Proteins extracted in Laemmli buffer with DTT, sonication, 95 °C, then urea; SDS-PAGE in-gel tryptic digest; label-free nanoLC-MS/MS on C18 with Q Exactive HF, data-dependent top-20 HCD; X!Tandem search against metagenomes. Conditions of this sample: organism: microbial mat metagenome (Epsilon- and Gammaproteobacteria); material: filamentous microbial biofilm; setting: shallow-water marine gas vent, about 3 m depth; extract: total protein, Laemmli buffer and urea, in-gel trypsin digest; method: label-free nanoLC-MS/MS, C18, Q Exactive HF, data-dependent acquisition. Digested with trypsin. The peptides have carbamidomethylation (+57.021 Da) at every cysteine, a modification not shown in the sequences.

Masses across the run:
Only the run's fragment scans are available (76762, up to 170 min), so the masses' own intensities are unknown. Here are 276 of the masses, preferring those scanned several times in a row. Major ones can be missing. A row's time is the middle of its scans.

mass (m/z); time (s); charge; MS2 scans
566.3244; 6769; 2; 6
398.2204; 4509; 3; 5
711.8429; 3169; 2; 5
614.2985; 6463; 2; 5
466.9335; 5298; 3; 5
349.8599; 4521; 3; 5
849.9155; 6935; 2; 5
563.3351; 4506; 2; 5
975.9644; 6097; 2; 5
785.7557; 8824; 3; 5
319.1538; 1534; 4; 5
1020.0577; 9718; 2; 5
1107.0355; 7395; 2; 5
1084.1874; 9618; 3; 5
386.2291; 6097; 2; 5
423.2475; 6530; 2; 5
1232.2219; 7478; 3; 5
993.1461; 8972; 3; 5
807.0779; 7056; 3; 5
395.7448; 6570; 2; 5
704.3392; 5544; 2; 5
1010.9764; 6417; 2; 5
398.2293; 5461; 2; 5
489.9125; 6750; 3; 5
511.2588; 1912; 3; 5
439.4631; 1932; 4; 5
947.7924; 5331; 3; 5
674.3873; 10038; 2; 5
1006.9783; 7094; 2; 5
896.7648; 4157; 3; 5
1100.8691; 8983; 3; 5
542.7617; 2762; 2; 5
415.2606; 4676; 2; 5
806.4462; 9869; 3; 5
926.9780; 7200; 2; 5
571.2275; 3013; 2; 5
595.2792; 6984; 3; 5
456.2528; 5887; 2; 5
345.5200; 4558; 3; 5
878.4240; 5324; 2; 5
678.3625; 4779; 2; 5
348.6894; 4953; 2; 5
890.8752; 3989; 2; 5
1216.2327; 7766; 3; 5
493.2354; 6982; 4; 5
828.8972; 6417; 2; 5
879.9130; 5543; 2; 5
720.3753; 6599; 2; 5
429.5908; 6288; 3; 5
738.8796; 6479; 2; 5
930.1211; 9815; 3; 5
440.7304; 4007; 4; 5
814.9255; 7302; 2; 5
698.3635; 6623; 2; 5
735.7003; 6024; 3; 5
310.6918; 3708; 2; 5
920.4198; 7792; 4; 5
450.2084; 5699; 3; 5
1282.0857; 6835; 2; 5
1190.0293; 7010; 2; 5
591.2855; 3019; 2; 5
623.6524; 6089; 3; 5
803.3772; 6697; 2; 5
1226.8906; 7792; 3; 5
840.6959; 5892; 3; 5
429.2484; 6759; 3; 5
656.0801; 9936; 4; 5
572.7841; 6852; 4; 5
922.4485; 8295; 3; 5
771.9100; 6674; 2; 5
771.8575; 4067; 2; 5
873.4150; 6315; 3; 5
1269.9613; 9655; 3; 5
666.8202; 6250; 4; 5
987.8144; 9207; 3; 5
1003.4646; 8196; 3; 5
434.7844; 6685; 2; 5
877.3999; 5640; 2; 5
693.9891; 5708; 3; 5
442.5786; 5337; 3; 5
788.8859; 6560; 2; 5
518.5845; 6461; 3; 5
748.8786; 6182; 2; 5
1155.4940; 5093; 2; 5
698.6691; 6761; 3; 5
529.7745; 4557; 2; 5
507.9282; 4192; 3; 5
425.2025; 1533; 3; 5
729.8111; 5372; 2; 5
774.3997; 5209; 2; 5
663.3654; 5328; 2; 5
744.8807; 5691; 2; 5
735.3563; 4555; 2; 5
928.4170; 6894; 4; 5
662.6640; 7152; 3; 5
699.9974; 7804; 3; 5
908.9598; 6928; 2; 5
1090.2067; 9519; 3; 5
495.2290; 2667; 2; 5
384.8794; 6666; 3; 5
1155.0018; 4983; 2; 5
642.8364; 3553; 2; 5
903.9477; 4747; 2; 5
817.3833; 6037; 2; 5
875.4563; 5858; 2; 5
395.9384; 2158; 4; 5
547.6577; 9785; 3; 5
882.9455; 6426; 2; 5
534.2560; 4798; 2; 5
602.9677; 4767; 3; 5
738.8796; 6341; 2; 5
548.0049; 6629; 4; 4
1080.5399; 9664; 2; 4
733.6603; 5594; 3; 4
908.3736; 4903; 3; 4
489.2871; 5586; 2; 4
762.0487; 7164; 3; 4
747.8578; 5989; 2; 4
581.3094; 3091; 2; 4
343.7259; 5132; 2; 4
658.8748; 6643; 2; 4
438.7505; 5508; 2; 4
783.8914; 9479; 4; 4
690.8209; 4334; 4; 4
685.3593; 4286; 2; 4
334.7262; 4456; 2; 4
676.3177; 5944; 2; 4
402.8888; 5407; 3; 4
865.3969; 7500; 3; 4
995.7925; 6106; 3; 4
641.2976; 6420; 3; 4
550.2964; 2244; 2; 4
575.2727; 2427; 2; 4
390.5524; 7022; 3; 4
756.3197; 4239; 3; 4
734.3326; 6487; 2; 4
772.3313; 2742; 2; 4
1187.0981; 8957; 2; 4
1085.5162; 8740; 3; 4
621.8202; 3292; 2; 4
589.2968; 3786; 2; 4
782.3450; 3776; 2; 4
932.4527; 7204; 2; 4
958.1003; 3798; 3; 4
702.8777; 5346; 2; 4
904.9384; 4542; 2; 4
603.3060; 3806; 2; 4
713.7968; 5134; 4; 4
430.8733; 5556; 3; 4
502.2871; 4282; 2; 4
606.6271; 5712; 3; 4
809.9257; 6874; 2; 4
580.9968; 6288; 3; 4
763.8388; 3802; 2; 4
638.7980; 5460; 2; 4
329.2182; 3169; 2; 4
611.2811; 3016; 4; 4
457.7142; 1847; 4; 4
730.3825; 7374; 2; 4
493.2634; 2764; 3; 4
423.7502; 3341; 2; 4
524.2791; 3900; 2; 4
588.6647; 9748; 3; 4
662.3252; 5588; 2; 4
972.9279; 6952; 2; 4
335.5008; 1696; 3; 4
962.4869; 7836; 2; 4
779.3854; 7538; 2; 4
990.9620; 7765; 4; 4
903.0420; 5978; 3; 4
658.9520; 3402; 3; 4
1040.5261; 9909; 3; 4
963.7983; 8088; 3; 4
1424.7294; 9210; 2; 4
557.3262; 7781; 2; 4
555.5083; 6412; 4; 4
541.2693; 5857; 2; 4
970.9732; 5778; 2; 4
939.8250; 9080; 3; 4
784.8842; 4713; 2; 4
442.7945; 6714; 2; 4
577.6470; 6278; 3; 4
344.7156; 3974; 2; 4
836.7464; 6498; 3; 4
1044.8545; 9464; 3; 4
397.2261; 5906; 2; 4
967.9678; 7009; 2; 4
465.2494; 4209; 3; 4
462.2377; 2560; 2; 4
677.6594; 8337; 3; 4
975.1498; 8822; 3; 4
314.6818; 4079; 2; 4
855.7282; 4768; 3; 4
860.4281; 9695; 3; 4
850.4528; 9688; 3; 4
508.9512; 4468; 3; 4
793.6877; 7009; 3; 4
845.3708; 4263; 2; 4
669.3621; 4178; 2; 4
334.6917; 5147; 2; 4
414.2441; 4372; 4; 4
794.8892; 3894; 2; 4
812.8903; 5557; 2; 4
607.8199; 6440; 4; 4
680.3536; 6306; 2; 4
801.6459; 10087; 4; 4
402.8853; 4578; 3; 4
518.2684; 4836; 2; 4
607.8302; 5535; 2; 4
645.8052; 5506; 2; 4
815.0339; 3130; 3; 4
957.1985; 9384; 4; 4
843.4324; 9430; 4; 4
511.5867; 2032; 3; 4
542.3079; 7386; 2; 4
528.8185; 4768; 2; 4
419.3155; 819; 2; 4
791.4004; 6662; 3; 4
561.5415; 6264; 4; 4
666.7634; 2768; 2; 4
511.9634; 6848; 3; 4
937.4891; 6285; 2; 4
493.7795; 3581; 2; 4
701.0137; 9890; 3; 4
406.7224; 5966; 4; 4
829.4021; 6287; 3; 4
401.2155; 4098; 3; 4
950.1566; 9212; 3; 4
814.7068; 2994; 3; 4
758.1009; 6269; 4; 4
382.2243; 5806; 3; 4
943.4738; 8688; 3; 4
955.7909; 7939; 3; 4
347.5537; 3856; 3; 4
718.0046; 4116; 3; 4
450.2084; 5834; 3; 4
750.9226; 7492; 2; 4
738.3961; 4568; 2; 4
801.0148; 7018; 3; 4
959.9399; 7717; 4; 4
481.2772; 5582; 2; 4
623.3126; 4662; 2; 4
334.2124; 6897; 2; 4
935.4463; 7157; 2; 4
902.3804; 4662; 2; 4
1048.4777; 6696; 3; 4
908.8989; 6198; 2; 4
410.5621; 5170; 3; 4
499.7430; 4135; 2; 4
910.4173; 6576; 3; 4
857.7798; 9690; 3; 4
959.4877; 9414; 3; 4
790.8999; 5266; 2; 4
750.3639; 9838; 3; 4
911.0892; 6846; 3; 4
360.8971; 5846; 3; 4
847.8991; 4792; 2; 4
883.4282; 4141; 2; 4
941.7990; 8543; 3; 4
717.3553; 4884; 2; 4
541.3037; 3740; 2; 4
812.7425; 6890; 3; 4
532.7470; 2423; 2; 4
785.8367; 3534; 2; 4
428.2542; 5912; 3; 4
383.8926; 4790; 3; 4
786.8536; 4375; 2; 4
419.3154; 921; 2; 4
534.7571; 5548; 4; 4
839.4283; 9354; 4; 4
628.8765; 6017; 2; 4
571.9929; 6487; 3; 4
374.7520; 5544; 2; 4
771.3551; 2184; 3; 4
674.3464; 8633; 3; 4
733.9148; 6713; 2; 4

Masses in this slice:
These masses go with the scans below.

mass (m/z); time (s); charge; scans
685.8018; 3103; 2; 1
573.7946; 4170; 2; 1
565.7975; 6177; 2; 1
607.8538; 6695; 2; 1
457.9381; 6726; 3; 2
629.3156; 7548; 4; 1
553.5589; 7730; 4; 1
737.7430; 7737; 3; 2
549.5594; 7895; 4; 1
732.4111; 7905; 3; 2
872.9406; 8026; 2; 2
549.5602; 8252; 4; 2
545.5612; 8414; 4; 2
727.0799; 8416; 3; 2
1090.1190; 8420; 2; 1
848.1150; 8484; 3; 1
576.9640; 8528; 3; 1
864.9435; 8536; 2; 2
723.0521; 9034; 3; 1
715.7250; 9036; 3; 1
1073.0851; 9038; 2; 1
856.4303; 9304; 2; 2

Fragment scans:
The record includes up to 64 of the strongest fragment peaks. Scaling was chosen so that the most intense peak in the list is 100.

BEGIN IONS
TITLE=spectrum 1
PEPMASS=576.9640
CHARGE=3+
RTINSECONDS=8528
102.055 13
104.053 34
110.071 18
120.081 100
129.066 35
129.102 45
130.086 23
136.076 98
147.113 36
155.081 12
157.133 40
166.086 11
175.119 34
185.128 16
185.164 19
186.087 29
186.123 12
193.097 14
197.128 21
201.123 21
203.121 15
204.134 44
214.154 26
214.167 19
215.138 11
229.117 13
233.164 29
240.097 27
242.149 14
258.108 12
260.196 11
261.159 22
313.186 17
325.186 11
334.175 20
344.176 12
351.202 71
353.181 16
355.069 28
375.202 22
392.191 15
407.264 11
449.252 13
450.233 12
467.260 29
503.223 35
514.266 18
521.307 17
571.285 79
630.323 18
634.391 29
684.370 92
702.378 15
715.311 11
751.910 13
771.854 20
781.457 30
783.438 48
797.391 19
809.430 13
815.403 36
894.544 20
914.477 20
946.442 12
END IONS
Peaks accounted for:
* 147.113 = y1 +K
* 204.134 = y2 +G
* 351.202 = y3 +F
* 514.266 = y4 +Y
* 571.285 = y5 +G
* 684.370 = y6 +L
* 783.438 = y7 +V
* 914.477 = y8 +M
* 242.149 = b2 +QI
* 313.186 = b3 +A
* 467.260 = b5 +PG
* 630.323 = b6 +Y
* 815.403 = b8 +GQ
* 946.442 = b9 +M
* 129.102 = y1-H2O
* 130.086 = y1-NH3
* 186.123 = y2-H2O
* 334.175 = y3-NH3
* 449.252 = b5-H2O
* 450.233 = b5-NH3
* 797.391 = b8-H2O
* 214.154 = a2
* 155.081 = int. PG
* 157.133 = int. IA-CO
* 185.128 = int. IA
* 186.087 = int. GQ
* 503.223 = int. PGYGQ
* 104.053 = Imm-M
* 120.081 = Imm-F
* 136.076 = Imm-Y
Call: QIAPGYGQMVLGYFGK
Match confidence: 0.99

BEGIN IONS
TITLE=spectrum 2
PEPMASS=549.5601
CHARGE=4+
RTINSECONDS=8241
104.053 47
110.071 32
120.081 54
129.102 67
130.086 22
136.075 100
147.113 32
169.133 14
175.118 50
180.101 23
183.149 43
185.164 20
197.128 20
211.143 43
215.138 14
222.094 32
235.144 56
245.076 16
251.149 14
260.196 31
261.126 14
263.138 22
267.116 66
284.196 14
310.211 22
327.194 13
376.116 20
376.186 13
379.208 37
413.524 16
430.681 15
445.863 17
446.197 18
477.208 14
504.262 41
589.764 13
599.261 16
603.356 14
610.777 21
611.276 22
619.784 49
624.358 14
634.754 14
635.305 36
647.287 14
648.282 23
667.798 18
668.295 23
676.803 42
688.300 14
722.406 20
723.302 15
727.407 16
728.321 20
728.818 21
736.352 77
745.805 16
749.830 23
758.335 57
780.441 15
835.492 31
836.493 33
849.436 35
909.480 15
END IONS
Peaks accounted for:
* 147.113 = y1 +K
* 260.196 = y2 +L
* 504.262 = y4 +DE
* 635.305 = y5 +M
* 736.352 = y6 +T
* 849.436 = y7 +L
* 261.126 = b2 +LM[+15.9949]
* 780.441 = b7
* 909.480 = b8 +E
* 624.358 = b11++ +KPI
* 129.102 = y1-H2O
* 130.086 = y1-NH3
* 197.128 = b2-CH4SO
* 310.211 = b3-CH4SO
* 376.116 = int. MDE
* 104.053 = Imm-M
* 110.071 = Imm-H
Call: LM[+15.9949]IHGLVEKPIVLTMDELK
Match confidence: 0.99

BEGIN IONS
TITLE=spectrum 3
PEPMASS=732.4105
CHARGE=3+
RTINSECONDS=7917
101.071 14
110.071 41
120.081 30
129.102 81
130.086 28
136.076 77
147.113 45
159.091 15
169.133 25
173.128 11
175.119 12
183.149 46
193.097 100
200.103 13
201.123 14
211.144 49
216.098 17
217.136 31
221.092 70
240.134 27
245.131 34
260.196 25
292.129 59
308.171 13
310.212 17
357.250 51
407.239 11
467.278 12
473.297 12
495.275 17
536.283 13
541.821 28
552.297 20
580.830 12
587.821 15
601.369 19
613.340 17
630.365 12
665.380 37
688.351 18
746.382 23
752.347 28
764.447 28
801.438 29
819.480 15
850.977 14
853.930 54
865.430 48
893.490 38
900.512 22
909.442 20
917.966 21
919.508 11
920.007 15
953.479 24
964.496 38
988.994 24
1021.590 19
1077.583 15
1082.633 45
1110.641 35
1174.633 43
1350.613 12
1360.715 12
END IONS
Peaks accounted for:
* 147.113 = y1 +K
* 260.196 = y2 +L
* 752.347 = y6
* 865.430 = y7 +L
* 964.496 = y8 +V
* 1077.583 = y9 +I
* 1174.633 = y10 +P
* 587.821 = y10++
* 850.977 = y15++
* 919.508 = y16++ +H
* 613.340 = y16+++
* 245.131 = b2 +LM
* 495.275 = b4 +IH
* 552.297 = b5 +G
* 665.380 = b6 +L
* 764.447 = b7 +V
* 893.490 = b8 +E
* 1021.590 = b9 +K
* 129.102 = y1-H2O
* 130.086 = y1-NH3
* 688.351 = y6-CH4SO
* 801.438 = y7-CH4SO
* 1110.641 = y10-CH4SO
* 217.136 = a2
* 467.278 = a4
* 308.171 = int. IHG
* 310.212 = int. PIV
* 407.239 = int. HGLV
* 110.071 = Imm-H
* 920.007 = y16++ M+1
Call: LMIHGLVEKPIVLTM[+15.9949]DELK
Match confidence: 0.99

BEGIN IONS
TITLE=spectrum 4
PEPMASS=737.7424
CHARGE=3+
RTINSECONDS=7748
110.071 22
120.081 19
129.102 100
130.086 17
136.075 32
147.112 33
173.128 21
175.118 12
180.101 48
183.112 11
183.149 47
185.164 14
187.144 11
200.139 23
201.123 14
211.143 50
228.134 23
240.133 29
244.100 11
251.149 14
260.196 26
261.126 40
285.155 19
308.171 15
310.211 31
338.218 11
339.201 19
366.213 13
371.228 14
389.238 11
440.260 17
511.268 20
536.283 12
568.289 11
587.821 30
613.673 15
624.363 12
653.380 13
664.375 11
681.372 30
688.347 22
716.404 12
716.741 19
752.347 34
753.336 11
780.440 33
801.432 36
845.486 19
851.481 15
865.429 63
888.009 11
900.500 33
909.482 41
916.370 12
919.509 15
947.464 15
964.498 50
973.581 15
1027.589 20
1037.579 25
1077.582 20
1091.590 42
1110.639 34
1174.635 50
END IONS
Against scan 2, this peptide measures about 15.99 Da heavier. Shared peaks include that scan's b2, b7, b8, b11++, y1 and y2. Shifted by that mass: scan 2's y6 to 752.347, y7 to 865.429.
Peaks accounted for:
* 147.112 = y1 +K
* 260.196 = y2 +L
* 389.238 = y3 +E
* 752.347 = y6 +TM[+15.9949]D
* 865.429 = y7 +L
* 964.498 = y8 +V
* 1077.582 = y9 +I
* 1174.635 = y10 +P
* 587.821 = y10++
* 919.509 = y16++
* 261.126 = b2 +LM[+15.9949]
* 511.268 = b4 +IH
* 568.289 = b5 +G
* 681.372 = b6 +L
* 780.440 = b7 +V
* 909.482 = b8 +E
* 1037.579 = b9 +K
* 624.363 = b11++ +PI
* 129.102 = y1-H2O
* 130.086 = y1-NH3
* 371.228 = y3-H2O
* 688.347 = y6-CH4SO
* 801.432 = y7-CH4SO
* 900.500 = y8-CH4SO
* 947.464 = y8-NH3
* 1110.639 = y10-CH4SO
* 310.211 = b3-CH4SO
* 845.486 = b8-CH4SO
* 973.581 = b9-CH4SO
* 653.380 = a6
* 716.404 = precursor-CH4SO+++
* 183.149 = int. PI-CO
* 211.143 = int. PI
* 251.149 = int. IH
* 308.171 = int. IHG
* 110.071 = Imm-H
* 716.741 = precursor-CH4SO+++ M+1
Call: LM[+15.9949]IHGLVEKPIVLTM[+15.9949]DELK
Match confidence: 0.99

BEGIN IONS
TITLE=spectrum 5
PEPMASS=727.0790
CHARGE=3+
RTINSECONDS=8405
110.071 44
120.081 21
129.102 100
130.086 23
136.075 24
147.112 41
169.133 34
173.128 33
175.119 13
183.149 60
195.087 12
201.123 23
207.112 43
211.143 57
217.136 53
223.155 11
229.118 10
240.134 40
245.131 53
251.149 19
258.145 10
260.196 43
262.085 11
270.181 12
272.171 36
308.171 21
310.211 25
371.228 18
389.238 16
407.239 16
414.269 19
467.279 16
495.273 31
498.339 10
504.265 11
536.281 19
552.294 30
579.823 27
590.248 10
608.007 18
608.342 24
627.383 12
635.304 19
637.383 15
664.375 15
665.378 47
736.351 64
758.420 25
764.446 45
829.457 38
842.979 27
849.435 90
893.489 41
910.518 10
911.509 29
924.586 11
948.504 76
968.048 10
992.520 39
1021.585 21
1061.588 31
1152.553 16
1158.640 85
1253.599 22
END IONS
Against scan 3, this peptide measures about 15.99 Da lighter. The peaks in common include scan 3's b4, b5, b6, b7, b8, b9, y1 and y2. Shifted by that mass: scan 3's y6 to 736.351, y7 to 849.435, y8 to 948.504, y9 to 1061.588, y10 to 1158.640.
Peaks accounted for:
* 147.112 = y1 +K
* 260.196 = y2 +L
* 389.238 = y3 +E
* 504.265 = y4 +D
* 635.304 = y5 +M
* 736.351 = y6 +T
* 849.435 = y7 +L
* 948.504 = y8 +V
* 1061.588 = y9 +I
* 1158.640 = y10 +P
* 579.823 = y10++
* 842.979 = y15++
* 911.509 = y16++ +H
* 608.007 = y16+++
* 968.048 = y17++ +I
* 245.131 = b2 +LM
* 495.273 = b4 +IH
* 552.294 = b5 +G
* 665.378 = b6 +L
* 764.446 = b7 +V
* 893.489 = b8 +E
* 1021.585 = b9 +K
* 129.102 = y1-H2O
* 130.086 = y1-NH3
* 371.228 = y3-H2O
* 217.136 = a2
* 467.279 = a4
* 637.383 = a6
* 183.149 = int. PI-CO
* 195.087 = int. HG
* 201.123 = int. VE-CO
* 211.143 = int. PI
* 223.155 = int. IH-CO
* 229.118 = int. VE
* 240.134 = int. EK-H2O
* 251.149 = int. IH
* 258.145 = int. EK
* 270.181 = int. GLV
* 308.171 = int. IHG
* 310.211 = int. PIV
* 407.239 = int. HGLV
* 110.071 = Imm-H
* 608.342 = y16+++ M+1
Call: LMIHGLVEKPIVLTMDELK
Match confidence: 0.99

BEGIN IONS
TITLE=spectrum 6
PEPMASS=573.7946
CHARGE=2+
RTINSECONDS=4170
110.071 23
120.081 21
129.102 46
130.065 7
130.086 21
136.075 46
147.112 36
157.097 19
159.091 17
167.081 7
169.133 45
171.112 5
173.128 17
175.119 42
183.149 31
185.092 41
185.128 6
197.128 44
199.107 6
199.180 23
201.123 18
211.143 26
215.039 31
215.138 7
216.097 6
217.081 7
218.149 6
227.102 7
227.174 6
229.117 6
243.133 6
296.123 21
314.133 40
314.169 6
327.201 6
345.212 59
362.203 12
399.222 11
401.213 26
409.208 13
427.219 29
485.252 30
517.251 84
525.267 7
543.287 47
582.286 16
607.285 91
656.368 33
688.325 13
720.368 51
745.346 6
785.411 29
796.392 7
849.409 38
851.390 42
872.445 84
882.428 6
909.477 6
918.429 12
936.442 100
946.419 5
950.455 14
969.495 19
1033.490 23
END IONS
Peaks accounted for:
* 175.119 = y1 +R
* 607.285 = y5
* 720.368 = y6 +I
* 849.409 = y7 +E
* 936.442 = y8 +S
* 1033.490 = y9 +P
* 517.251 = y9++
* 211.143 = b2 +LP
* 427.219 = b4 +SE
* 543.287 = y5-CH4SO
* 656.368 = y6-CH4SO
* 785.411 = y7-CH4SO
* 872.445 = y8-CH4SO
* 918.429 = y8-H2O
* 969.495 = y9-CH4SO
* 485.252 = y9-CH4SO++
* 409.208 = b4-H2O
* 183.149 = a2
* 399.222 = a4
* 296.123 = int. PSE-H2O
* 314.133 = int. PSE
Call: LPSEIGEM[+15.9949]VR
Match confidence: 0.99

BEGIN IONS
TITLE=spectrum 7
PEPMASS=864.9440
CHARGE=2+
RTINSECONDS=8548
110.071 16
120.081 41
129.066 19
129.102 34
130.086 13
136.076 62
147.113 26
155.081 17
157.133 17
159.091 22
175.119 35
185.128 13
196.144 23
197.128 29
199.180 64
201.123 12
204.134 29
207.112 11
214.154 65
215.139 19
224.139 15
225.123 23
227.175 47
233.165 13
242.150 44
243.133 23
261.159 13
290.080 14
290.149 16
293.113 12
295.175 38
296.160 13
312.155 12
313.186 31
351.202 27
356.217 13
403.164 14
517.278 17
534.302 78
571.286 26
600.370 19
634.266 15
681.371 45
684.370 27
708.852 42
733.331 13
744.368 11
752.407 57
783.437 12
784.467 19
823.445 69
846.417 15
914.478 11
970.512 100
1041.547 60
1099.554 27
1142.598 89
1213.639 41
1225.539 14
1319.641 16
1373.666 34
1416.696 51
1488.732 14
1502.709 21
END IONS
Same neutral mass as scan 1, at another charge and at about the same time. The peaks in common include that scan's b3, y1, y2, y3, y5, y6, y7 and y8.
Peaks accounted for:
* 147.113 = y1 +K
* 204.134 = y2 +G
* 351.202 = y3 +F
* 571.286 = y5 +GY
* 684.370 = y6 +L
* 783.437 = y7 +V
* 914.478 = y8 +M
* 1099.554 = y10 +GQ
* 1319.641 = y12 +GY
* 1416.696 = y13 +P
* 708.852 = y13++
* 744.368 = y14++ +A
* 242.150 = b2 +QI
* 313.186 = b3 +A
* 129.102 = y1-H2O
* 130.086 = y1-NH3
* 224.139 = b2-H2O
* 225.123 = b2-NH3
* 295.175 = b3-H2O
* 296.160 = b3-NH3
* 214.154 = a2
* 634.266 = int. PGYGQM
* 120.081 = Imm-F
* 136.076 = Imm-Y
Call: QIAPGYGQMVLGYFGK
Match confidence: 0.99

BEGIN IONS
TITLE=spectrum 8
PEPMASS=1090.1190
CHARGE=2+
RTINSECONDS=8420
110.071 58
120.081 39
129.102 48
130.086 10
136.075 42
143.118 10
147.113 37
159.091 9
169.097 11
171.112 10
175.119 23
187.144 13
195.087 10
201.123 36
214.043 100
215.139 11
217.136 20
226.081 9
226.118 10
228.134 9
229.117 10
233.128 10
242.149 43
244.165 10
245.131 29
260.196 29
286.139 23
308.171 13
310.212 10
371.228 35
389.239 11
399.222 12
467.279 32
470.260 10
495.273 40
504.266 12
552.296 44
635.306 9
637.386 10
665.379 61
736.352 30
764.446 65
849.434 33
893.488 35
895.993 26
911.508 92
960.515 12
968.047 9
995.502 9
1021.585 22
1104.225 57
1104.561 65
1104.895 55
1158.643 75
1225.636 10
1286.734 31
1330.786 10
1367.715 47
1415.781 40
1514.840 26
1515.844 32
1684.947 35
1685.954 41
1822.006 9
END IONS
The same neutral mass as scan 5, at another charge and at about the same time. Shared peaks include that scan's y3, y4, y5, y6, y7, y10, y16++ and y17++.
Peaks accounted for:
* 147.113 = y1 +K
* 260.196 = y2 +L
* 389.239 = y3 +E
* 504.266 = y4 +D
* 635.306 = y5 +M
* 736.352 = y6 +T
* 849.434 = y7 +L
* 1158.643 = y10 +PIV
* 1286.734 = y11 +K
* 1415.781 = y12 +E
* 1514.840 = y13 +V
* 1684.947 = y15 +GL
* 1822.006 = y16 +H
* 911.508 = y16++
* 968.047 = y17++ +I
* 245.131 = b2 +LM
* 495.273 = b4 +IH
* 552.296 = b5 +G
* 665.379 = b6 +L
* 764.446 = b7 +V
* 893.488 = b8 +E
* 1021.585 = b9 +K
* 1330.786 = b12 +PIV
* 895.993 = b16++
* 960.515 = b17++ +E
* 129.102 = y1-H2O
* 130.086 = y1-NH3
* 371.228 = y3-H2O
* 217.136 = a2
* 467.279 = a4
* 637.386 = a6
* 143.118 = int. GL-CO
* 171.112 = int. GL
* 187.144 = int. LT-CO
* 195.087 = int. HG
* 201.123 = int. VE-CO
* 215.139 = int. LT
* 229.117 = int. VE
* 308.171 = int. IHG
* 310.212 = int. PIV
* 399.222 = int. GLVE
* 110.071 = Imm-H
* 1515.844 = y13 M+1
* 1685.954 = y15 M+1
Call: LMIHGLVEKPIVLTMDELK
Match confidence: 0.99

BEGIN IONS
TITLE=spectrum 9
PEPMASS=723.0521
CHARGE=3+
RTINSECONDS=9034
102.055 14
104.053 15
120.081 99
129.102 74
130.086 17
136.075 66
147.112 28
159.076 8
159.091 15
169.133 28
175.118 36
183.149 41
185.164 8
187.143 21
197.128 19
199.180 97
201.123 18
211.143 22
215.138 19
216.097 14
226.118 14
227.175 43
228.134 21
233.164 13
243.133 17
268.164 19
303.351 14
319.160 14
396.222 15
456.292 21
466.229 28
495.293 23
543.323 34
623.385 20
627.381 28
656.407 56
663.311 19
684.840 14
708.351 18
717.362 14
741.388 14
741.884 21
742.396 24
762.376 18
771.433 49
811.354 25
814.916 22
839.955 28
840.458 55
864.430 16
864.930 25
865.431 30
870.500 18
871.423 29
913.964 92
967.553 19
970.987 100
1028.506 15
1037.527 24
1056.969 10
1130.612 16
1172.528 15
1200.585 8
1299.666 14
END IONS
Peaks accounted for:
* 175.118 = y1 +R
* 456.292 = y4 +PLA
* 543.323 = y5 +S
* 656.407 = y6 +I
* 771.433 = y7 +D
* 870.500 = y8 +V
* 967.553 = y9 +P
* 1130.612 = y10 +Y
* 684.840 = y12++ +TD[+21.9819]
* 741.388 = y13++ +I
* 814.916 = y14++ +F
* 913.964 = y16++ +PT
* 970.987 = y17++ +N
* 227.175 = b2 +LI
* 1037.527 = b9
* 1200.585 = b10 +Y
* 199.180 = a2
* 169.133 = int. PV-CO
* 183.149 = int. PL-CO
* 187.143 = int. IT-CO
* 197.128 = int. PV
* 201.123 = int. IS
* 211.143 = int. PL
* 215.138 = int. IT
* 228.134 = int. IN
* 120.081 = Imm-F
* 136.075 = Imm-Y
* 741.884 = y13++ M+1
Call: LINPTFITDYPVDISPLAR + a sodium ion in place of a proton (+21.982 Da) (site open)
Match confidence: 0.90

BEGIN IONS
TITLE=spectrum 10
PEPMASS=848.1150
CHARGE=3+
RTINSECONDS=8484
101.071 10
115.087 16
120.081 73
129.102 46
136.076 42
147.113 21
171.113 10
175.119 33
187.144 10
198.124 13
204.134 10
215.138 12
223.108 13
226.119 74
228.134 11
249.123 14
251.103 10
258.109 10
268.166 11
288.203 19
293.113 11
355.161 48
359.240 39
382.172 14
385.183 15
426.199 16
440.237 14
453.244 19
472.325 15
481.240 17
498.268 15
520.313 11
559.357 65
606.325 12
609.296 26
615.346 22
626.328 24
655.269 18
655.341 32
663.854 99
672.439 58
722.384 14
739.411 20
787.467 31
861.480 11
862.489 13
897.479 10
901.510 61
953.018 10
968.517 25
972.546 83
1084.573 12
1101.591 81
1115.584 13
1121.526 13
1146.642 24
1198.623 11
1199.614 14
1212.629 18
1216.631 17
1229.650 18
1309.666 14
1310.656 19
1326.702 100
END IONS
Peaks accounted for:
* 175.119 = y1 +R
* 288.203 = y2 +L
* 359.240 = y3 +A
* 472.325 = y4 +I
* 559.357 = y5 +S
* 672.439 = y6 +I
* 787.467 = y7 +D
* 901.510 = y8 +N
* 972.546 = y9 +A
* 1101.591 = y10 +E
* 1229.650 = y11 +Q
* 1326.702 = y12 +P
* 663.854 = y12++
* 171.113 = b2 +IG
* 228.134 = b3 +G
* 498.268 = b6 +GNV
* 626.328 = b7 +Q
* 739.411 = b8 +I
* 897.479 = b10 +TG
* 968.517 = b11 +A
* 1115.584 = b12 +F
* 1216.631 = b13 +T
* 1084.573 = y10-NH3
* 1212.629 = y11-NH3
* 606.325 = y11-H2O++
* 1309.666 = y12-NH3
* 655.341 = y12-NH3++
* 382.172 = b5-NH3
* 481.240 = b6-NH3
* 609.296 = b7-NH3
* 722.384 = b8-NH3
* 1198.623 = b13-H2O
* 1199.614 = b13-NH3
* 187.144 = int. IT-CO
* 198.124 = int. PQ-CO
* 215.138 = int. IT
* 226.119 = int. PQ
* 249.123 = int. FT
* 258.109 = int. QE
* 355.161 = int. PQE
* 426.199 = int. PQEA
* 655.269 = int. PQEAND
* 101.071 = Imm-Q
* 120.081 = Imm-F
Call: IGGGNVQITGAFTPQEANDISIALR
Match confidence: 0.99

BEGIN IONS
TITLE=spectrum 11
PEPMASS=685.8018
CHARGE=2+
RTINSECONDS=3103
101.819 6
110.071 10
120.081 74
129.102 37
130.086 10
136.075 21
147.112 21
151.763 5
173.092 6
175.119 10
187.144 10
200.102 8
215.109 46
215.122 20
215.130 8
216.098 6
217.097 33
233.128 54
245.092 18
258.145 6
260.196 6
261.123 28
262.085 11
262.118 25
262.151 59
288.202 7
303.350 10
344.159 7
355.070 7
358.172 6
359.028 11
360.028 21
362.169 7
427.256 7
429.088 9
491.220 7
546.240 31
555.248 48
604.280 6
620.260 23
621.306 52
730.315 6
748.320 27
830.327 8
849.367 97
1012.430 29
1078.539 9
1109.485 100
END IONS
Peaks accounted for:
* 175.119 = y1 +R
* 262.151 = y2 +S
* 491.220 = y4 +ND
* 620.260 = y5 +E
* 748.320 = y6 +Q
* 849.367 = y7 +T
* 1012.430 = y8 +Y
* 1109.485 = y9 +P
* 555.248 = y9++
* 262.118 = b2 +FN
* 730.315 = y6-H2O
* 546.240 = y9-H2O++
* 245.092 = b2-NH3
* 233.128 = int. PY-CO
* 261.123 = int. PY
* 344.159 = int. PYT-H2O
* 362.169 = int. PYT
* 120.081 = Imm-F
* 136.075 = Imm-Y
Call: FNPYTQENDSR
Match confidence: 0.99

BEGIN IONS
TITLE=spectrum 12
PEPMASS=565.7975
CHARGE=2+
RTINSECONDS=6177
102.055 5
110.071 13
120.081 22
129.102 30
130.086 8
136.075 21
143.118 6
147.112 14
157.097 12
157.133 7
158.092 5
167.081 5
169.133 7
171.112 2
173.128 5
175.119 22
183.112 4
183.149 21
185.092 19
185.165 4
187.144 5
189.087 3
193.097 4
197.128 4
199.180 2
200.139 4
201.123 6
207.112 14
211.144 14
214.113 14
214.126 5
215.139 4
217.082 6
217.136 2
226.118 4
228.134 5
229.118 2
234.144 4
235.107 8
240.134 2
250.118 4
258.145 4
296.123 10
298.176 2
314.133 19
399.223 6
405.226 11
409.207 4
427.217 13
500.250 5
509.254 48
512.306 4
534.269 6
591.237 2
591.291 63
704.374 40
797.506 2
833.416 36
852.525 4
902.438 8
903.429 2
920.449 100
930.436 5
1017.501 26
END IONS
Relative to scan 6, this peptide measures about 15.99 Da lighter. Recurring here: that scan's b2, b4 and y1. Moved by the same mass: that scan's y5 to 591.291, y6 to 704.374, y7 to 833.416, y8 to 920.449, y9 to 1017.501.
Peaks accounted for:
* 175.119 = y1 +R
* 405.226 = y3 +MV
* 534.269 = y4 +E
* 591.291 = y5 +G
* 704.374 = y6 +I
* 833.416 = y7 +E
* 920.449 = y8 +S
* 1017.501 = y9 +P
* 509.254 = y9++
* 211.144 = b2 +LP
* 298.176 = b3 +S
* 427.217 = b4 +E
* 158.092 = y1-NH3
* 902.438 = y8-H2O
* 903.429 = y8-NH3
* 500.250 = y9-H2O++
* 409.207 = b4-H2O
* 183.149 = a2
* 399.223 = a4
* 143.118 = int. IG-CO
* 157.097 = int. PS-CO
* 167.081 = int. PS-H2O
* 171.112 = int. IG
* 185.092 = int. PS
* 189.087 = int. SE-CO
* 217.082 = int. SE
* 296.123 = int. PSE-H2O
* 314.133 = int. PSE
* 102.055 = Imm-E
Call: LPSEIGEMVR
Match confidence: 0.99

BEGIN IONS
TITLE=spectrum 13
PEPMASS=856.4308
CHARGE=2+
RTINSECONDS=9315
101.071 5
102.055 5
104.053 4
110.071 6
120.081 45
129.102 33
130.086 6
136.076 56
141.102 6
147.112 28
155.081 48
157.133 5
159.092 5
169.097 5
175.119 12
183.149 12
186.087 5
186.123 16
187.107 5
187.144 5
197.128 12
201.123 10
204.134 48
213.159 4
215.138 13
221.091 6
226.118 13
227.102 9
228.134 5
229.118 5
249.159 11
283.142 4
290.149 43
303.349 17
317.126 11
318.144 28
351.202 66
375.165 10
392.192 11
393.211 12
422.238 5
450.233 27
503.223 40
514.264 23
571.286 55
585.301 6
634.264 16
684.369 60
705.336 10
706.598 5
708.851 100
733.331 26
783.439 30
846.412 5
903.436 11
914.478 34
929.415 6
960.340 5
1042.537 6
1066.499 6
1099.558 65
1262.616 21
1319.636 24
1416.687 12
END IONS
Relative to scan 1, this peptide measures about 17.02 Da lighter. The peaks in common include that scan's y1, y2, y3, y4, y5, y6, y7 and y8. Moved by the same mass: that scan's b5 to 450.233, b9 to 929.415.
Peaks accounted for:
* 147.112 = y1 +K
* 204.134 = y2 +G
* 351.202 = y3 +F
* 514.264 = y4 +Y
* 571.286 = y5 +G
* 684.369 = y6 +L
* 783.439 = y7 +V
* 914.478 = y8 +M
* 1042.537 = y9 +Q
* 1099.558 = y10 +G
* 1262.616 = y11 +Y
* 1319.636 = y12 +G
* 1416.687 = y13 +P
* 708.851 = y13++
* 393.211 = b4
* 450.233 = b5 +G
* 929.415 = b9
* 129.102 = y1-H2O
* 130.086 = y1-NH3
* 186.123 = y2-H2O
* 187.107 = y2-NH3
* 197.128 = a2
* 422.238 = a5
* 141.102 = int. AP-CO
* 155.081 = int. PG
* 169.097 = int. AP
* 186.087 = int. GQ
* 213.159 = int. VL
* 221.091 = int. GY
* 226.118 = int. APG
* 317.126 = int. GQM
* 318.144 = int. PGY
* 375.165 = int. PGYG
* 503.223 = int. PGYGQ
* 634.264 = int. PGYGQM
* 101.071 = Imm-Q
* 104.053 = Imm-M
* 120.081 = Imm-F
* 136.076 = Imm-Y
Call: [-17.0265]-QIAPGYGQMVLGYFGK
Match confidence: 0.99

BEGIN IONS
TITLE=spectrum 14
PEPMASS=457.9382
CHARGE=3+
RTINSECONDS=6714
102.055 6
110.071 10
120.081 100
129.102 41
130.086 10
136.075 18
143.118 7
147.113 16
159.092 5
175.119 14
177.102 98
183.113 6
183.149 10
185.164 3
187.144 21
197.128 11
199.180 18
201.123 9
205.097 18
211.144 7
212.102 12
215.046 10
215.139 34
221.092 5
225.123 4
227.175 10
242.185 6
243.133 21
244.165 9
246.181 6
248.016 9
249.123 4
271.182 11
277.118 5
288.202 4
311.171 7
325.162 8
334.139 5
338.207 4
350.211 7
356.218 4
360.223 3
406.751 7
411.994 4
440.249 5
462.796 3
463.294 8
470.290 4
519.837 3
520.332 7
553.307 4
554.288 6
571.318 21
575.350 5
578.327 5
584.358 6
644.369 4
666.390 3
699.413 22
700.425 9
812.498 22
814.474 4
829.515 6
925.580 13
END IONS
Peaks accounted for:
* 147.113 = y1 +K
* 246.181 = y2 +V
* 360.223 = y3 +N
* 571.318 = y5 +NP
* 699.413 = y6 +K
* 350.211 = y6++
* 812.498 = y7 +L
* 406.751 = y7++
* 925.580 = y8 +I
* 463.294 = y8++
* 519.837 = y9++ +I
* 584.358 = y10++ +E
* 205.097 = b2 +GF
* 334.139 = b3 +E
* 129.102 = y1-H2O
* 130.086 = y1-NH3
* 440.249 = y4-NH3
* 554.288 = y5-NH3
* 575.350 = y10-H2O++
* 177.102 = a2
* 199.180 = int. II-CO
* 212.102 = int. NP
* 215.139 = int. EI-CO
* 225.123 = int. EI-H2O
* 227.175 = int. II
* 242.185 = int. LK
* 243.133 = int. EI
* 249.123 = int. FE-CO
* 277.118 = int. FE
* 311.171 = int. PNV
* 338.207 = int. EII-H2O
* 356.218 = int. EII
* 102.055 = Imm-E
* 120.081 = Imm-F
Call: GFEIILKNPNVK
Match confidence: 0.99

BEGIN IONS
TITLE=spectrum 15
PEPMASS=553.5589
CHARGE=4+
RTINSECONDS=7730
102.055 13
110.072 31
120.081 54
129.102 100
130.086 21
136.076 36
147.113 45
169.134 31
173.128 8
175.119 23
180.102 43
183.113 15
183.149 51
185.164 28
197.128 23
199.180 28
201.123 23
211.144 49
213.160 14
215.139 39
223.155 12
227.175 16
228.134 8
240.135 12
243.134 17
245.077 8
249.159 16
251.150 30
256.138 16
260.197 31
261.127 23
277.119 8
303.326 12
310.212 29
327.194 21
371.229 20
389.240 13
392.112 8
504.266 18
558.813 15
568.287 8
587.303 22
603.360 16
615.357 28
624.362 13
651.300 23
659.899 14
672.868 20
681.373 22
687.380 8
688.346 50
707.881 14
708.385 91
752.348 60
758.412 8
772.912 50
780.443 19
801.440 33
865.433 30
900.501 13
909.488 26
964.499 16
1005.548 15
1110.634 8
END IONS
Same neutral mass as scan 4, at another charge and at about the same time. Recurring here: scan 4's b8, b11++, y1, y2, y3, y6, y7 and y8.
Peaks accounted for:
* 147.113 = y1 +K
* 260.197 = y2 +L
* 389.240 = y3 +E
* 504.266 = y4 +D
* 651.300 = y5 +M[+15.9949]
* 752.348 = y6 +T
* 865.433 = y7 +L
* 964.499 = y8 +V
* 261.127 = b2 +LM[+15.9949]
* 256.138 = b4++ +IH
* 568.287 = b5 +G
* 681.373 = b6 +L
* 780.443 = b7 +V
* 909.488 = b8 +E
* 624.362 = b11++ +KPI
* 129.102 = y1-H2O
* 130.086 = y1-NH3
* 371.229 = y3-H2O
* 587.303 = y5-CH4SO
* 688.346 = y6-CH4SO
* 801.440 = y7-CH4SO
* 900.501 = y8-CH4SO
* 1110.634 = y10-CH4SO
* 707.881 = y12-NH3++
* 197.128 = b2-CH4SO
* 310.212 = b3-CH4SO
* 558.813 = b10-H2O++
* 615.357 = b11-H2O++
* 392.112 = int. M[+15.9949]DE
* 102.055 = Imm-E
* 110.072 = Imm-H
Call: LM[+15.9949]IHGLVEKPIVLTM[+15.9949]DELK
Match confidence: 0.99

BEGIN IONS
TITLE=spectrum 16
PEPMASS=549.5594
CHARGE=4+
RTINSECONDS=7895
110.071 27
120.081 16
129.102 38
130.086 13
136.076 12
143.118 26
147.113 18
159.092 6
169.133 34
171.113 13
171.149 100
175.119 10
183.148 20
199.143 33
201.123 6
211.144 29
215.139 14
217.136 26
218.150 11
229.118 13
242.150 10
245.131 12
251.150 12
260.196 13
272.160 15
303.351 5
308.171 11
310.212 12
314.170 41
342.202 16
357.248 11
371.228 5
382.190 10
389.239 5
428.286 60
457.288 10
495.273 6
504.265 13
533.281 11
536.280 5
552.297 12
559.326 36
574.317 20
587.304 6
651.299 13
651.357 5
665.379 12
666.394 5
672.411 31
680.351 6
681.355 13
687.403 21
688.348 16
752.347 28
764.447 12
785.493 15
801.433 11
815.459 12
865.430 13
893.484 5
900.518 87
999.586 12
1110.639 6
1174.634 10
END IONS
The same neutral mass as scan 3, in a different charge state and at about the same time. Shared peaks include scan 3's b6, b7, b8, y1, y2, y6, y7 and y10.
Peaks accounted for:
* 147.113 = y1 +K
* 260.196 = y2 +L
* 389.239 = y3 +E
* 504.265 = y4 +D
* 651.299 = y5 +M[+15.9949]
* 752.347 = y6 +T
* 865.430 = y7 +L
* 1174.634 = y10 +PIV
* 245.131 = b2 +LM
* 495.273 = b4 +IH
* 552.297 = b5 +G
* 665.379 = b6 +L
* 764.447 = b7 +V
* 893.484 = b8 +E
* 129.102 = y1-H2O
* 130.086 = y1-NH3
* 371.228 = y3-H2O
* 587.304 = y5-CH4SO
* 688.348 = y6-CH4SO
* 801.433 = y7-CH4SO
* 1110.639 = y10-CH4SO
* 217.136 = a2
* 308.171 = int. IHG
* 310.212 = int. PIV
* 342.202 = int. LVE
* 382.190 = int. MIH
* 110.071 = Imm-H
Call: LMIHGLVEKPIVLTM[+15.9949]DELK
Match confidence: 0.99

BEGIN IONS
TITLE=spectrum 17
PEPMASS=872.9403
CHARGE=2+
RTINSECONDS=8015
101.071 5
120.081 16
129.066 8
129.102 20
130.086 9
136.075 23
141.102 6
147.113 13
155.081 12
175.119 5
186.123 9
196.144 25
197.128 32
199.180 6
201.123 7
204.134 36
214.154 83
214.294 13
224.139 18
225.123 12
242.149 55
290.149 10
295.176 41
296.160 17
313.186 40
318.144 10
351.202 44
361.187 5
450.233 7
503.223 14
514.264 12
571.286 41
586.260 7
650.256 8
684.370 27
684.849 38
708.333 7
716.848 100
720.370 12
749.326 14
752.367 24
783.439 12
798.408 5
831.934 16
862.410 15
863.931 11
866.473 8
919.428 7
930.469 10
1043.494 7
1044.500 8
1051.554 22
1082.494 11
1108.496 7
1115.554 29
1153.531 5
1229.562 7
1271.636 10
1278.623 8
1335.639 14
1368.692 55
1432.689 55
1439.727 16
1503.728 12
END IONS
Against scan 7, the neutral mass is about 15.99 Da heavier. The peaks in common include that scan's b2, b3, y1, y2, y3, y5, y6 and y7. Moved by the same mass, divided by the ion's charge: that scan's y8 to 930.469, y10 to 1115.554, y12 to 1335.639, y13 to 1432.689, y13++ to 716.848.
Peaks accounted for:
* 147.113 = y1 +K
* 204.134 = y2 +G
* 351.202 = y3 +F
* 514.264 = y4 +Y
* 571.286 = y5 +G
* 684.370 = y6 +L
* 783.439 = y7 +V
* 930.469 = y8 +M[+15.9949]
* 1115.554 = y10 +GQ
* 1278.623 = y11 +Y
* 1335.639 = y12 +G
* 1432.689 = y13 +P
* 716.848 = y13++
* 1503.728 = y14 +A
* 752.367 = y14++
* 242.149 = b2 +QI
* 313.186 = b3 +A
* 129.102 = y1-H2O
* 130.086 = y1-NH3
* 186.123 = y2-H2O
* 866.473 = y8-CH4SO
* 1051.554 = y10-CH4SO
* 1271.636 = y12-CH4SO
* 1368.692 = y13-CH4SO
* 684.849 = y13-CH4SO++
* 708.333 = y13-NH3++
* 1439.727 = y14-CH4SO
* 720.370 = y14-CH4SO++
* 224.139 = b2-H2O
* 225.123 = b2-NH3
* 295.176 = b3-H2O
* 296.160 = b3-NH3
* 450.233 = b5-NH3
* 1043.494 = b10-H2O
* 101.071 = a1
* 214.154 = a2
* 863.931 = precursor-H2O++
* 155.081 = int. PG
* 318.144 = int. PGY
* 503.223 = int. PGYGQ
* 650.256 = int. PGYGQM[+15.9949]
* 120.081 = Imm-F
* 136.075 = Imm-Y
* 1044.500 = b10-H2O M+1
Call: QIAPGYGQM[+15.9949]VLGYFGK
Match confidence: 0.99

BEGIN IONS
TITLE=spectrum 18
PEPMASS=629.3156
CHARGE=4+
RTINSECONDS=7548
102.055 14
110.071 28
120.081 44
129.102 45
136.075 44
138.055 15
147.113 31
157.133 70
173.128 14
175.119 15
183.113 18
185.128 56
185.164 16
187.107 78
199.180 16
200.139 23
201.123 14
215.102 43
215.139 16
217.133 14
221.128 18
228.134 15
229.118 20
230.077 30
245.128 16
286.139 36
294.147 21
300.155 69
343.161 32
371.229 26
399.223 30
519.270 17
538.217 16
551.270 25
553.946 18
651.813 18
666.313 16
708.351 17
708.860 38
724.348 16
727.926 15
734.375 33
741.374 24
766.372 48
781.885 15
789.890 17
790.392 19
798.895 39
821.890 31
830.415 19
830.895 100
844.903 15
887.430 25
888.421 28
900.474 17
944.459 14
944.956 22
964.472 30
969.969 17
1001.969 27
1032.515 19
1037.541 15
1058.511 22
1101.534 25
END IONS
Peaks accounted for:
* 147.113 = y1 +K
* 294.147 = y2 +M[+15.9949]
* 538.217 = y4 +DE
* 666.313 = y5 +K
* 185.128 = b2 +IA
* 300.155 = b3 +D
* 399.223 = b4 +V
* 129.102 = y1-H2O
* 724.348 = b7-H2O
* 157.133 = a2
* 371.229 = a4
* 286.139 = int. ADV
* 102.055 = Imm-E
* 110.071 = Imm-H
Call: IADVLDN[+0.9840]VEDAELHAKIKDEM[+15.9949]K picked at isotope +1
Match confidence: 0.80
Runners-up: IADVLDNVEDAELHAKIKDEM[+15.9949]K picked at isotope +2 - 0.10
Deamidation and a 13C precursor both add about 1 Da.

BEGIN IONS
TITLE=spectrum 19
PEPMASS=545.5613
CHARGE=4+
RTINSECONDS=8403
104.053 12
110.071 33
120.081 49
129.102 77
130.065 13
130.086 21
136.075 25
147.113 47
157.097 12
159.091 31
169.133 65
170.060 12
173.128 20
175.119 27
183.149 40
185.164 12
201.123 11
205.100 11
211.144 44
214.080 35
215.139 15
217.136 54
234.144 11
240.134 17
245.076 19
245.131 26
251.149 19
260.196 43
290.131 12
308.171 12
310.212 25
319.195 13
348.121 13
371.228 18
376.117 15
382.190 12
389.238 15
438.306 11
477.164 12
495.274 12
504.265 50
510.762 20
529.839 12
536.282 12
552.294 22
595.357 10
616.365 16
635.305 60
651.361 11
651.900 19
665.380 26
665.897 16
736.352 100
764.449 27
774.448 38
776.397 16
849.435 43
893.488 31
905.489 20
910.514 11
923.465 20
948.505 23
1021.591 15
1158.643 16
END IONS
Same neutral mass as scan 5, at another charge and at about the same time. The peaks in common include that scan's y2, y3, y4, y5, y6, y7, y8 and y10.
Peaks accounted for:
* 147.113 = y1 +K
* 260.196 = y2 +L
* 389.238 = y3 +E
* 504.265 = y4 +D
* 635.305 = y5 +M
* 736.352 = y6 +T
* 849.435 = y7 +L
* 948.505 = y8 +V
* 1158.643 = y10 +PI
* 245.131 = b2 +LM
* 495.274 = b4 +IH
* 552.294 = b5 +G
* 665.380 = b6 +L
* 764.449 = b7 +V
* 893.488 = b8 +E
* 1021.591 = b9 +K
* 616.365 = b11++ +PI
* 665.897 = b12++ +V
* 129.102 = y1-H2O
* 130.086 = y1-NH3
* 371.228 = y3-H2O
* 217.136 = a2
* 183.149 = int. PI-CO
* 211.144 = int. PI
* 215.139 = int. LT
* 245.076 = int. DE
* 251.149 = int. IH
* 308.171 = int. IHG
* 310.212 = int. PIV
* 348.121 = int. TMD
* 376.117 = int. MDE
* 382.190 = int. MIH
* 438.306 = int. KPIV
* 477.164 = int. TMDE
* 104.053 = Imm-M
* 110.071 = Imm-H
Call: LMIHGLVEKPIVLTMDELK
Match confidence: 0.99

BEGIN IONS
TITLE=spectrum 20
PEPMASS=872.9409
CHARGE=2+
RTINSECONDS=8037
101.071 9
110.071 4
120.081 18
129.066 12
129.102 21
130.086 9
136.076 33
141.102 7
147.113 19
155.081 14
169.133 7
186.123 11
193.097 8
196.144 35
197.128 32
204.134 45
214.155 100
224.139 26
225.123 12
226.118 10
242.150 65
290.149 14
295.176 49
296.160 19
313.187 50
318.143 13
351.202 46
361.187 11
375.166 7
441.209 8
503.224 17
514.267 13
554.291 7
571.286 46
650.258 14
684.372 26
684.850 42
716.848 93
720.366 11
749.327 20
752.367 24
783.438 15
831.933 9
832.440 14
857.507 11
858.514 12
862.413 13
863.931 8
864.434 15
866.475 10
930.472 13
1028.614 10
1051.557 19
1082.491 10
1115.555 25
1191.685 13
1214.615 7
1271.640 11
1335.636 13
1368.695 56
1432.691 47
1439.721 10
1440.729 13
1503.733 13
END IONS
Same precursor as scan 17 and at about the same time. Shared peaks include that scan's y7, y8, y10, y12, y13, y13++, y14 and y14++.
Peaks accounted for:
* 147.113 = y1 +K
* 204.134 = y2 +G
* 351.202 = y3 +F
* 514.267 = y4 +Y
* 571.286 = y5 +G
* 684.372 = y6 +L
* 783.438 = y7 +V
* 930.472 = y8 +M[+15.9949]
* 1115.555 = y10 +GQ
* 1335.636 = y12 +GY
* 1432.691 = y13 +P
* 716.848 = y13++
* 1503.733 = y14 +A
* 752.367 = y14++
* 242.150 = b2 +QI
* 313.187 = b3 +A
* 129.102 = y1-H2O
* 130.086 = y1-NH3
* 186.123 = y2-H2O
* 866.475 = y8-CH4SO
* 1051.557 = y10-CH4SO
* 1214.615 = y11-CH4SO
* 1271.640 = y12-CH4SO
* 1368.695 = y13-CH4SO
* 684.850 = y13-CH4SO++
* 1439.721 = y14-CH4SO
* 720.366 = y14-CH4SO++
* 224.139 = b2-H2O
* 225.123 = b2-NH3
* 295.176 = b3-H2O
* 296.160 = b3-NH3
* 101.071 = a1
* 214.155 = a2
* 863.931 = precursor-H2O++
* 155.081 = int. PG
* 226.118 = int. APG
* 318.143 = int. PGY
* 375.166 = int. QM[+15.9949]V
* 503.224 = int. PGYGQ
* 650.258 = int. PGYGQM[+15.9949]
* 120.081 = Imm-F
* 136.076 = Imm-Y
* 864.434 = precursor-H2O++ M+1
* 1440.729 = y14-CH4SO M+1
Call: QIAPGYGQM[+15.9949]VLGYFGK
Match confidence: 0.99

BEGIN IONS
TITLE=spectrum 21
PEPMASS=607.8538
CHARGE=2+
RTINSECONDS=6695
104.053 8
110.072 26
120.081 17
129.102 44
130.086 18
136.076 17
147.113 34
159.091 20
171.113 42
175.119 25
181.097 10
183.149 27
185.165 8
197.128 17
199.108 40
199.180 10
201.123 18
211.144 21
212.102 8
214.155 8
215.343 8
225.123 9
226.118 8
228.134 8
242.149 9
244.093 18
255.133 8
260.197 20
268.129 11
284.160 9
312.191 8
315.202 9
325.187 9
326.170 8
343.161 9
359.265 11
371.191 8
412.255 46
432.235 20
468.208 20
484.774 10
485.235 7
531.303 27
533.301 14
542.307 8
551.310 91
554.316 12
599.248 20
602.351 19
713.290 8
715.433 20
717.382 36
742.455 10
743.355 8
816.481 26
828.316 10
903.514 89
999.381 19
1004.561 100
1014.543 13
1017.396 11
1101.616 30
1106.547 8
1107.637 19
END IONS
Peaks accounted for:
* 147.113 = y1 +K
* 260.197 = y2 +L
* 359.265 = y3 +V
* 602.351 = y5 +NE
* 715.433 = y6 +L
* 816.481 = y7 +T
* 903.514 = y8 +S
* 1004.561 = y9 +T
* 1101.616 = y10 +P
* 551.310 = y10++
* 211.144 = b2 +IP
* 312.191 = b3 +T
* 129.102 = y1-H2O
* 130.086 = y1-NH3
* 542.307 = y10-H2O++
* 183.149 = a2
* 171.113 = int. PT-CO
* 181.097 = int. PT-H2O
* 199.108 = int. PT
* 228.134 = int. LN
* 244.093 = int. NE
* 343.161 = int. NEV
Call: IPTSTLNEVLK
Match confidence: 0.99

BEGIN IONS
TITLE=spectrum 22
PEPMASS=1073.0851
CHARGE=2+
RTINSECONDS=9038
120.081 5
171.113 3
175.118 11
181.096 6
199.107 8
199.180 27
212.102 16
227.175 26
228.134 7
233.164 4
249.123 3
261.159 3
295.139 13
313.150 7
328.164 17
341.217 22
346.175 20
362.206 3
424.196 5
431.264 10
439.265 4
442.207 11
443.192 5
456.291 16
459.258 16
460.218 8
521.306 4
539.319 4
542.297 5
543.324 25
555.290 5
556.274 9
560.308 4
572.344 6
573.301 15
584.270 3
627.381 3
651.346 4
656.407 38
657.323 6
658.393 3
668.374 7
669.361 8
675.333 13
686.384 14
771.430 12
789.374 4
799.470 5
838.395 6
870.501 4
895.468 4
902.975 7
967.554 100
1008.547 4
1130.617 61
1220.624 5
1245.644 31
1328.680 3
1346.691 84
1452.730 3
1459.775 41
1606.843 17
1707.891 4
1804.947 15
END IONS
Compared with scan 9, the neutral mass is about 21.98 Da lighter. Shared peaks include scan 9's y1, y4, y5, y6, y7, y8, y9 and y10. Moved by the same mass, divided by the ion's charge: that scan's y16++ to 902.975.
Peaks accounted for:
* 175.118 = y1 +R
* 456.291 = y4 +PLA
* 543.324 = y5 +S
* 656.407 = y6 +I
* 771.430 = y7 +D
* 870.501 = y8 +V
* 967.554 = y9 +P
* 1130.617 = y10 +Y
* 1245.644 = y11 +D
* 1346.691 = y12 +T
* 1459.775 = y13 +I
* 1606.843 = y14 +F
* 1707.891 = y15 +T
* 1804.947 = y16 +P
* 902.975 = y16++
* 227.175 = b2 +LI
* 341.217 = b3 +N
* 539.319 = b5 +PT
* 686.384 = b6 +F
* 799.470 = b7 +I
* 439.265 = y4-NH3
* 1328.680 = y12-H2O
* 521.306 = b5-H2O
* 668.374 = b6-H2O
* 669.361 = b6-NH3
* 199.180 = a2
* 658.393 = a6
* 171.113 = int. PT-CO
* 181.096 = int. PT-H2O
* 199.107 = int. PT
* 212.102 = int. NP
* 228.134 = int. IN
* 233.164 = int. FI-CO
* 249.123 = int. TF
* 261.159 = int. FI
* 295.139 = int. NPT-H2O
* 313.150 = int. NPT
* 328.164 = int. PTF-H2O
* 346.175 = int. PTF
* 362.206 = int. TFI
* 459.258 = int. PTFI
* 460.218 = int. NPTF
* 560.308 = int. PTFIT
* 675.333 = int. PTFITD
* 120.081 = Imm-F
Call: LINPTFITDYPVDISPLAR
Match confidence: 0.99

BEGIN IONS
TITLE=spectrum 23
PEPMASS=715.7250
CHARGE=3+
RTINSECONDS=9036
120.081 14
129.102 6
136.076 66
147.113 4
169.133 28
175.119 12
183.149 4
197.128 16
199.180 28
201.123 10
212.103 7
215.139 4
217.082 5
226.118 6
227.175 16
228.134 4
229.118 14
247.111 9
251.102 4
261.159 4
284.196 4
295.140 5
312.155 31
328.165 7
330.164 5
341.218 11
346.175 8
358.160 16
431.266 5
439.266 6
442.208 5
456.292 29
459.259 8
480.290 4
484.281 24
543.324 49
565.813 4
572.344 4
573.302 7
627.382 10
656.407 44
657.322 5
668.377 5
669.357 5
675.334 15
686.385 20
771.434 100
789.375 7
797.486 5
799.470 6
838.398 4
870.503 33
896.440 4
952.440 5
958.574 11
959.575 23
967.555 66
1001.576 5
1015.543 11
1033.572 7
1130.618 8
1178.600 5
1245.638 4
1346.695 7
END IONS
The same neutral mass as scan 22, in a different charge state and at about the same time. Shared peaks include that scan's y5, y6, y7, y8, y9, y10, y11 and y12.
Peaks accounted for:
* 175.119 = y1 +R
* 456.292 = y4 +PLA
* 543.324 = y5 +S
* 656.407 = y6 +I
* 771.434 = y7 +D
* 870.503 = y8 +V
* 967.555 = y9 +P
* 484.281 = y9++
* 1130.618 = y10 +Y
* 565.813 = y10++
* 1245.638 = y11 +D
* 1346.695 = y12 +T
* 227.175 = b2 +LI
* 341.218 = b3 +N
* 686.385 = b6 +PTF
* 799.470 = b7 +I
* 1015.543 = b9 +TD
* 1178.600 = b10 +Y
* 439.266 = y4-NH3
* 668.377 = b6-H2O
* 669.357 = b6-NH3
* 199.180 = a2
* 169.133 = int. PV-CO
* 197.128 = int. PV
* 201.123 = int. IS
* 212.103 = int. NP
* 215.139 = int. IT
* 217.082 = int. TD
* 228.134 = int. IN
* 229.118 = int. DI
* 261.159 = int. FI
* 312.155 = int. PVD
* 328.165 = int. PTF-H2O
* 330.164 = int. ITD
* 346.175 = int. PTF
* 459.259 = int. PTFI
* 675.334 = int. PTFITD
* 120.081 = Imm-F
* 136.076 = Imm-Y
Call: LINPTFITDYPVDISPLAR
Match confidence: 0.99

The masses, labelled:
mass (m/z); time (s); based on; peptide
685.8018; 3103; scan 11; FNPYTQENDSR
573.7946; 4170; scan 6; LPSEIGEM[+15.9949]VR
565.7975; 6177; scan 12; LPSEIGEMVR
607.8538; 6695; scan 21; IPTSTLNEVLK
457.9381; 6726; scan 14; GFEIILKNPNVK
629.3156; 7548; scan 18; IADVLDN[+0.9840]VEDAELHAKIKDEM[+15.9949]K picked at isotope +1 (uncertain)
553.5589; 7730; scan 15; LM[+15.9949]IHGLVEKPIVLTM[+15.9949]DELK
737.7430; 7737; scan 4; LM[+15.9949]IHGLVEKPIVLTM[+15.9949]DELK
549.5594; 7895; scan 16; LMIHGLVEKPIVLTM[+15.9949]DELK
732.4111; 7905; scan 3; LMIHGLVEKPIVLTM[+15.9949]DELK
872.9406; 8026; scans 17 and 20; QIAPGYGQM[+15.9949]VLGYFGK
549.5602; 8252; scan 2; LM[+15.9949]IHGLVEKPIVLTMDELK
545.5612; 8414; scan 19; LMIHGLVEKPIVLTMDELK
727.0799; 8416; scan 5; LMIHGLVEKPIVLTMDELK
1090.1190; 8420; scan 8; LMIHGLVEKPIVLTMDELK
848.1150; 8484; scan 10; IGGGNVQITGAFTPQEANDISIALR
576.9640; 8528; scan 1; QIAPGYGQMVLGYFGK
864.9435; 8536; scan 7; QIAPGYGQMVLGYFGK
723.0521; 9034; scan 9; LINPTFITDYPVDISPLAR + a sodium ion in place of a proton (+21.982 Da) (site open)
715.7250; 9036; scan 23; LINPTFITDYPVDISPLAR
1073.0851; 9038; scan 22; LINPTFITDYPVDISPLAR
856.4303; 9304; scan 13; [-17.0265]-QIAPGYGQMVLGYFGK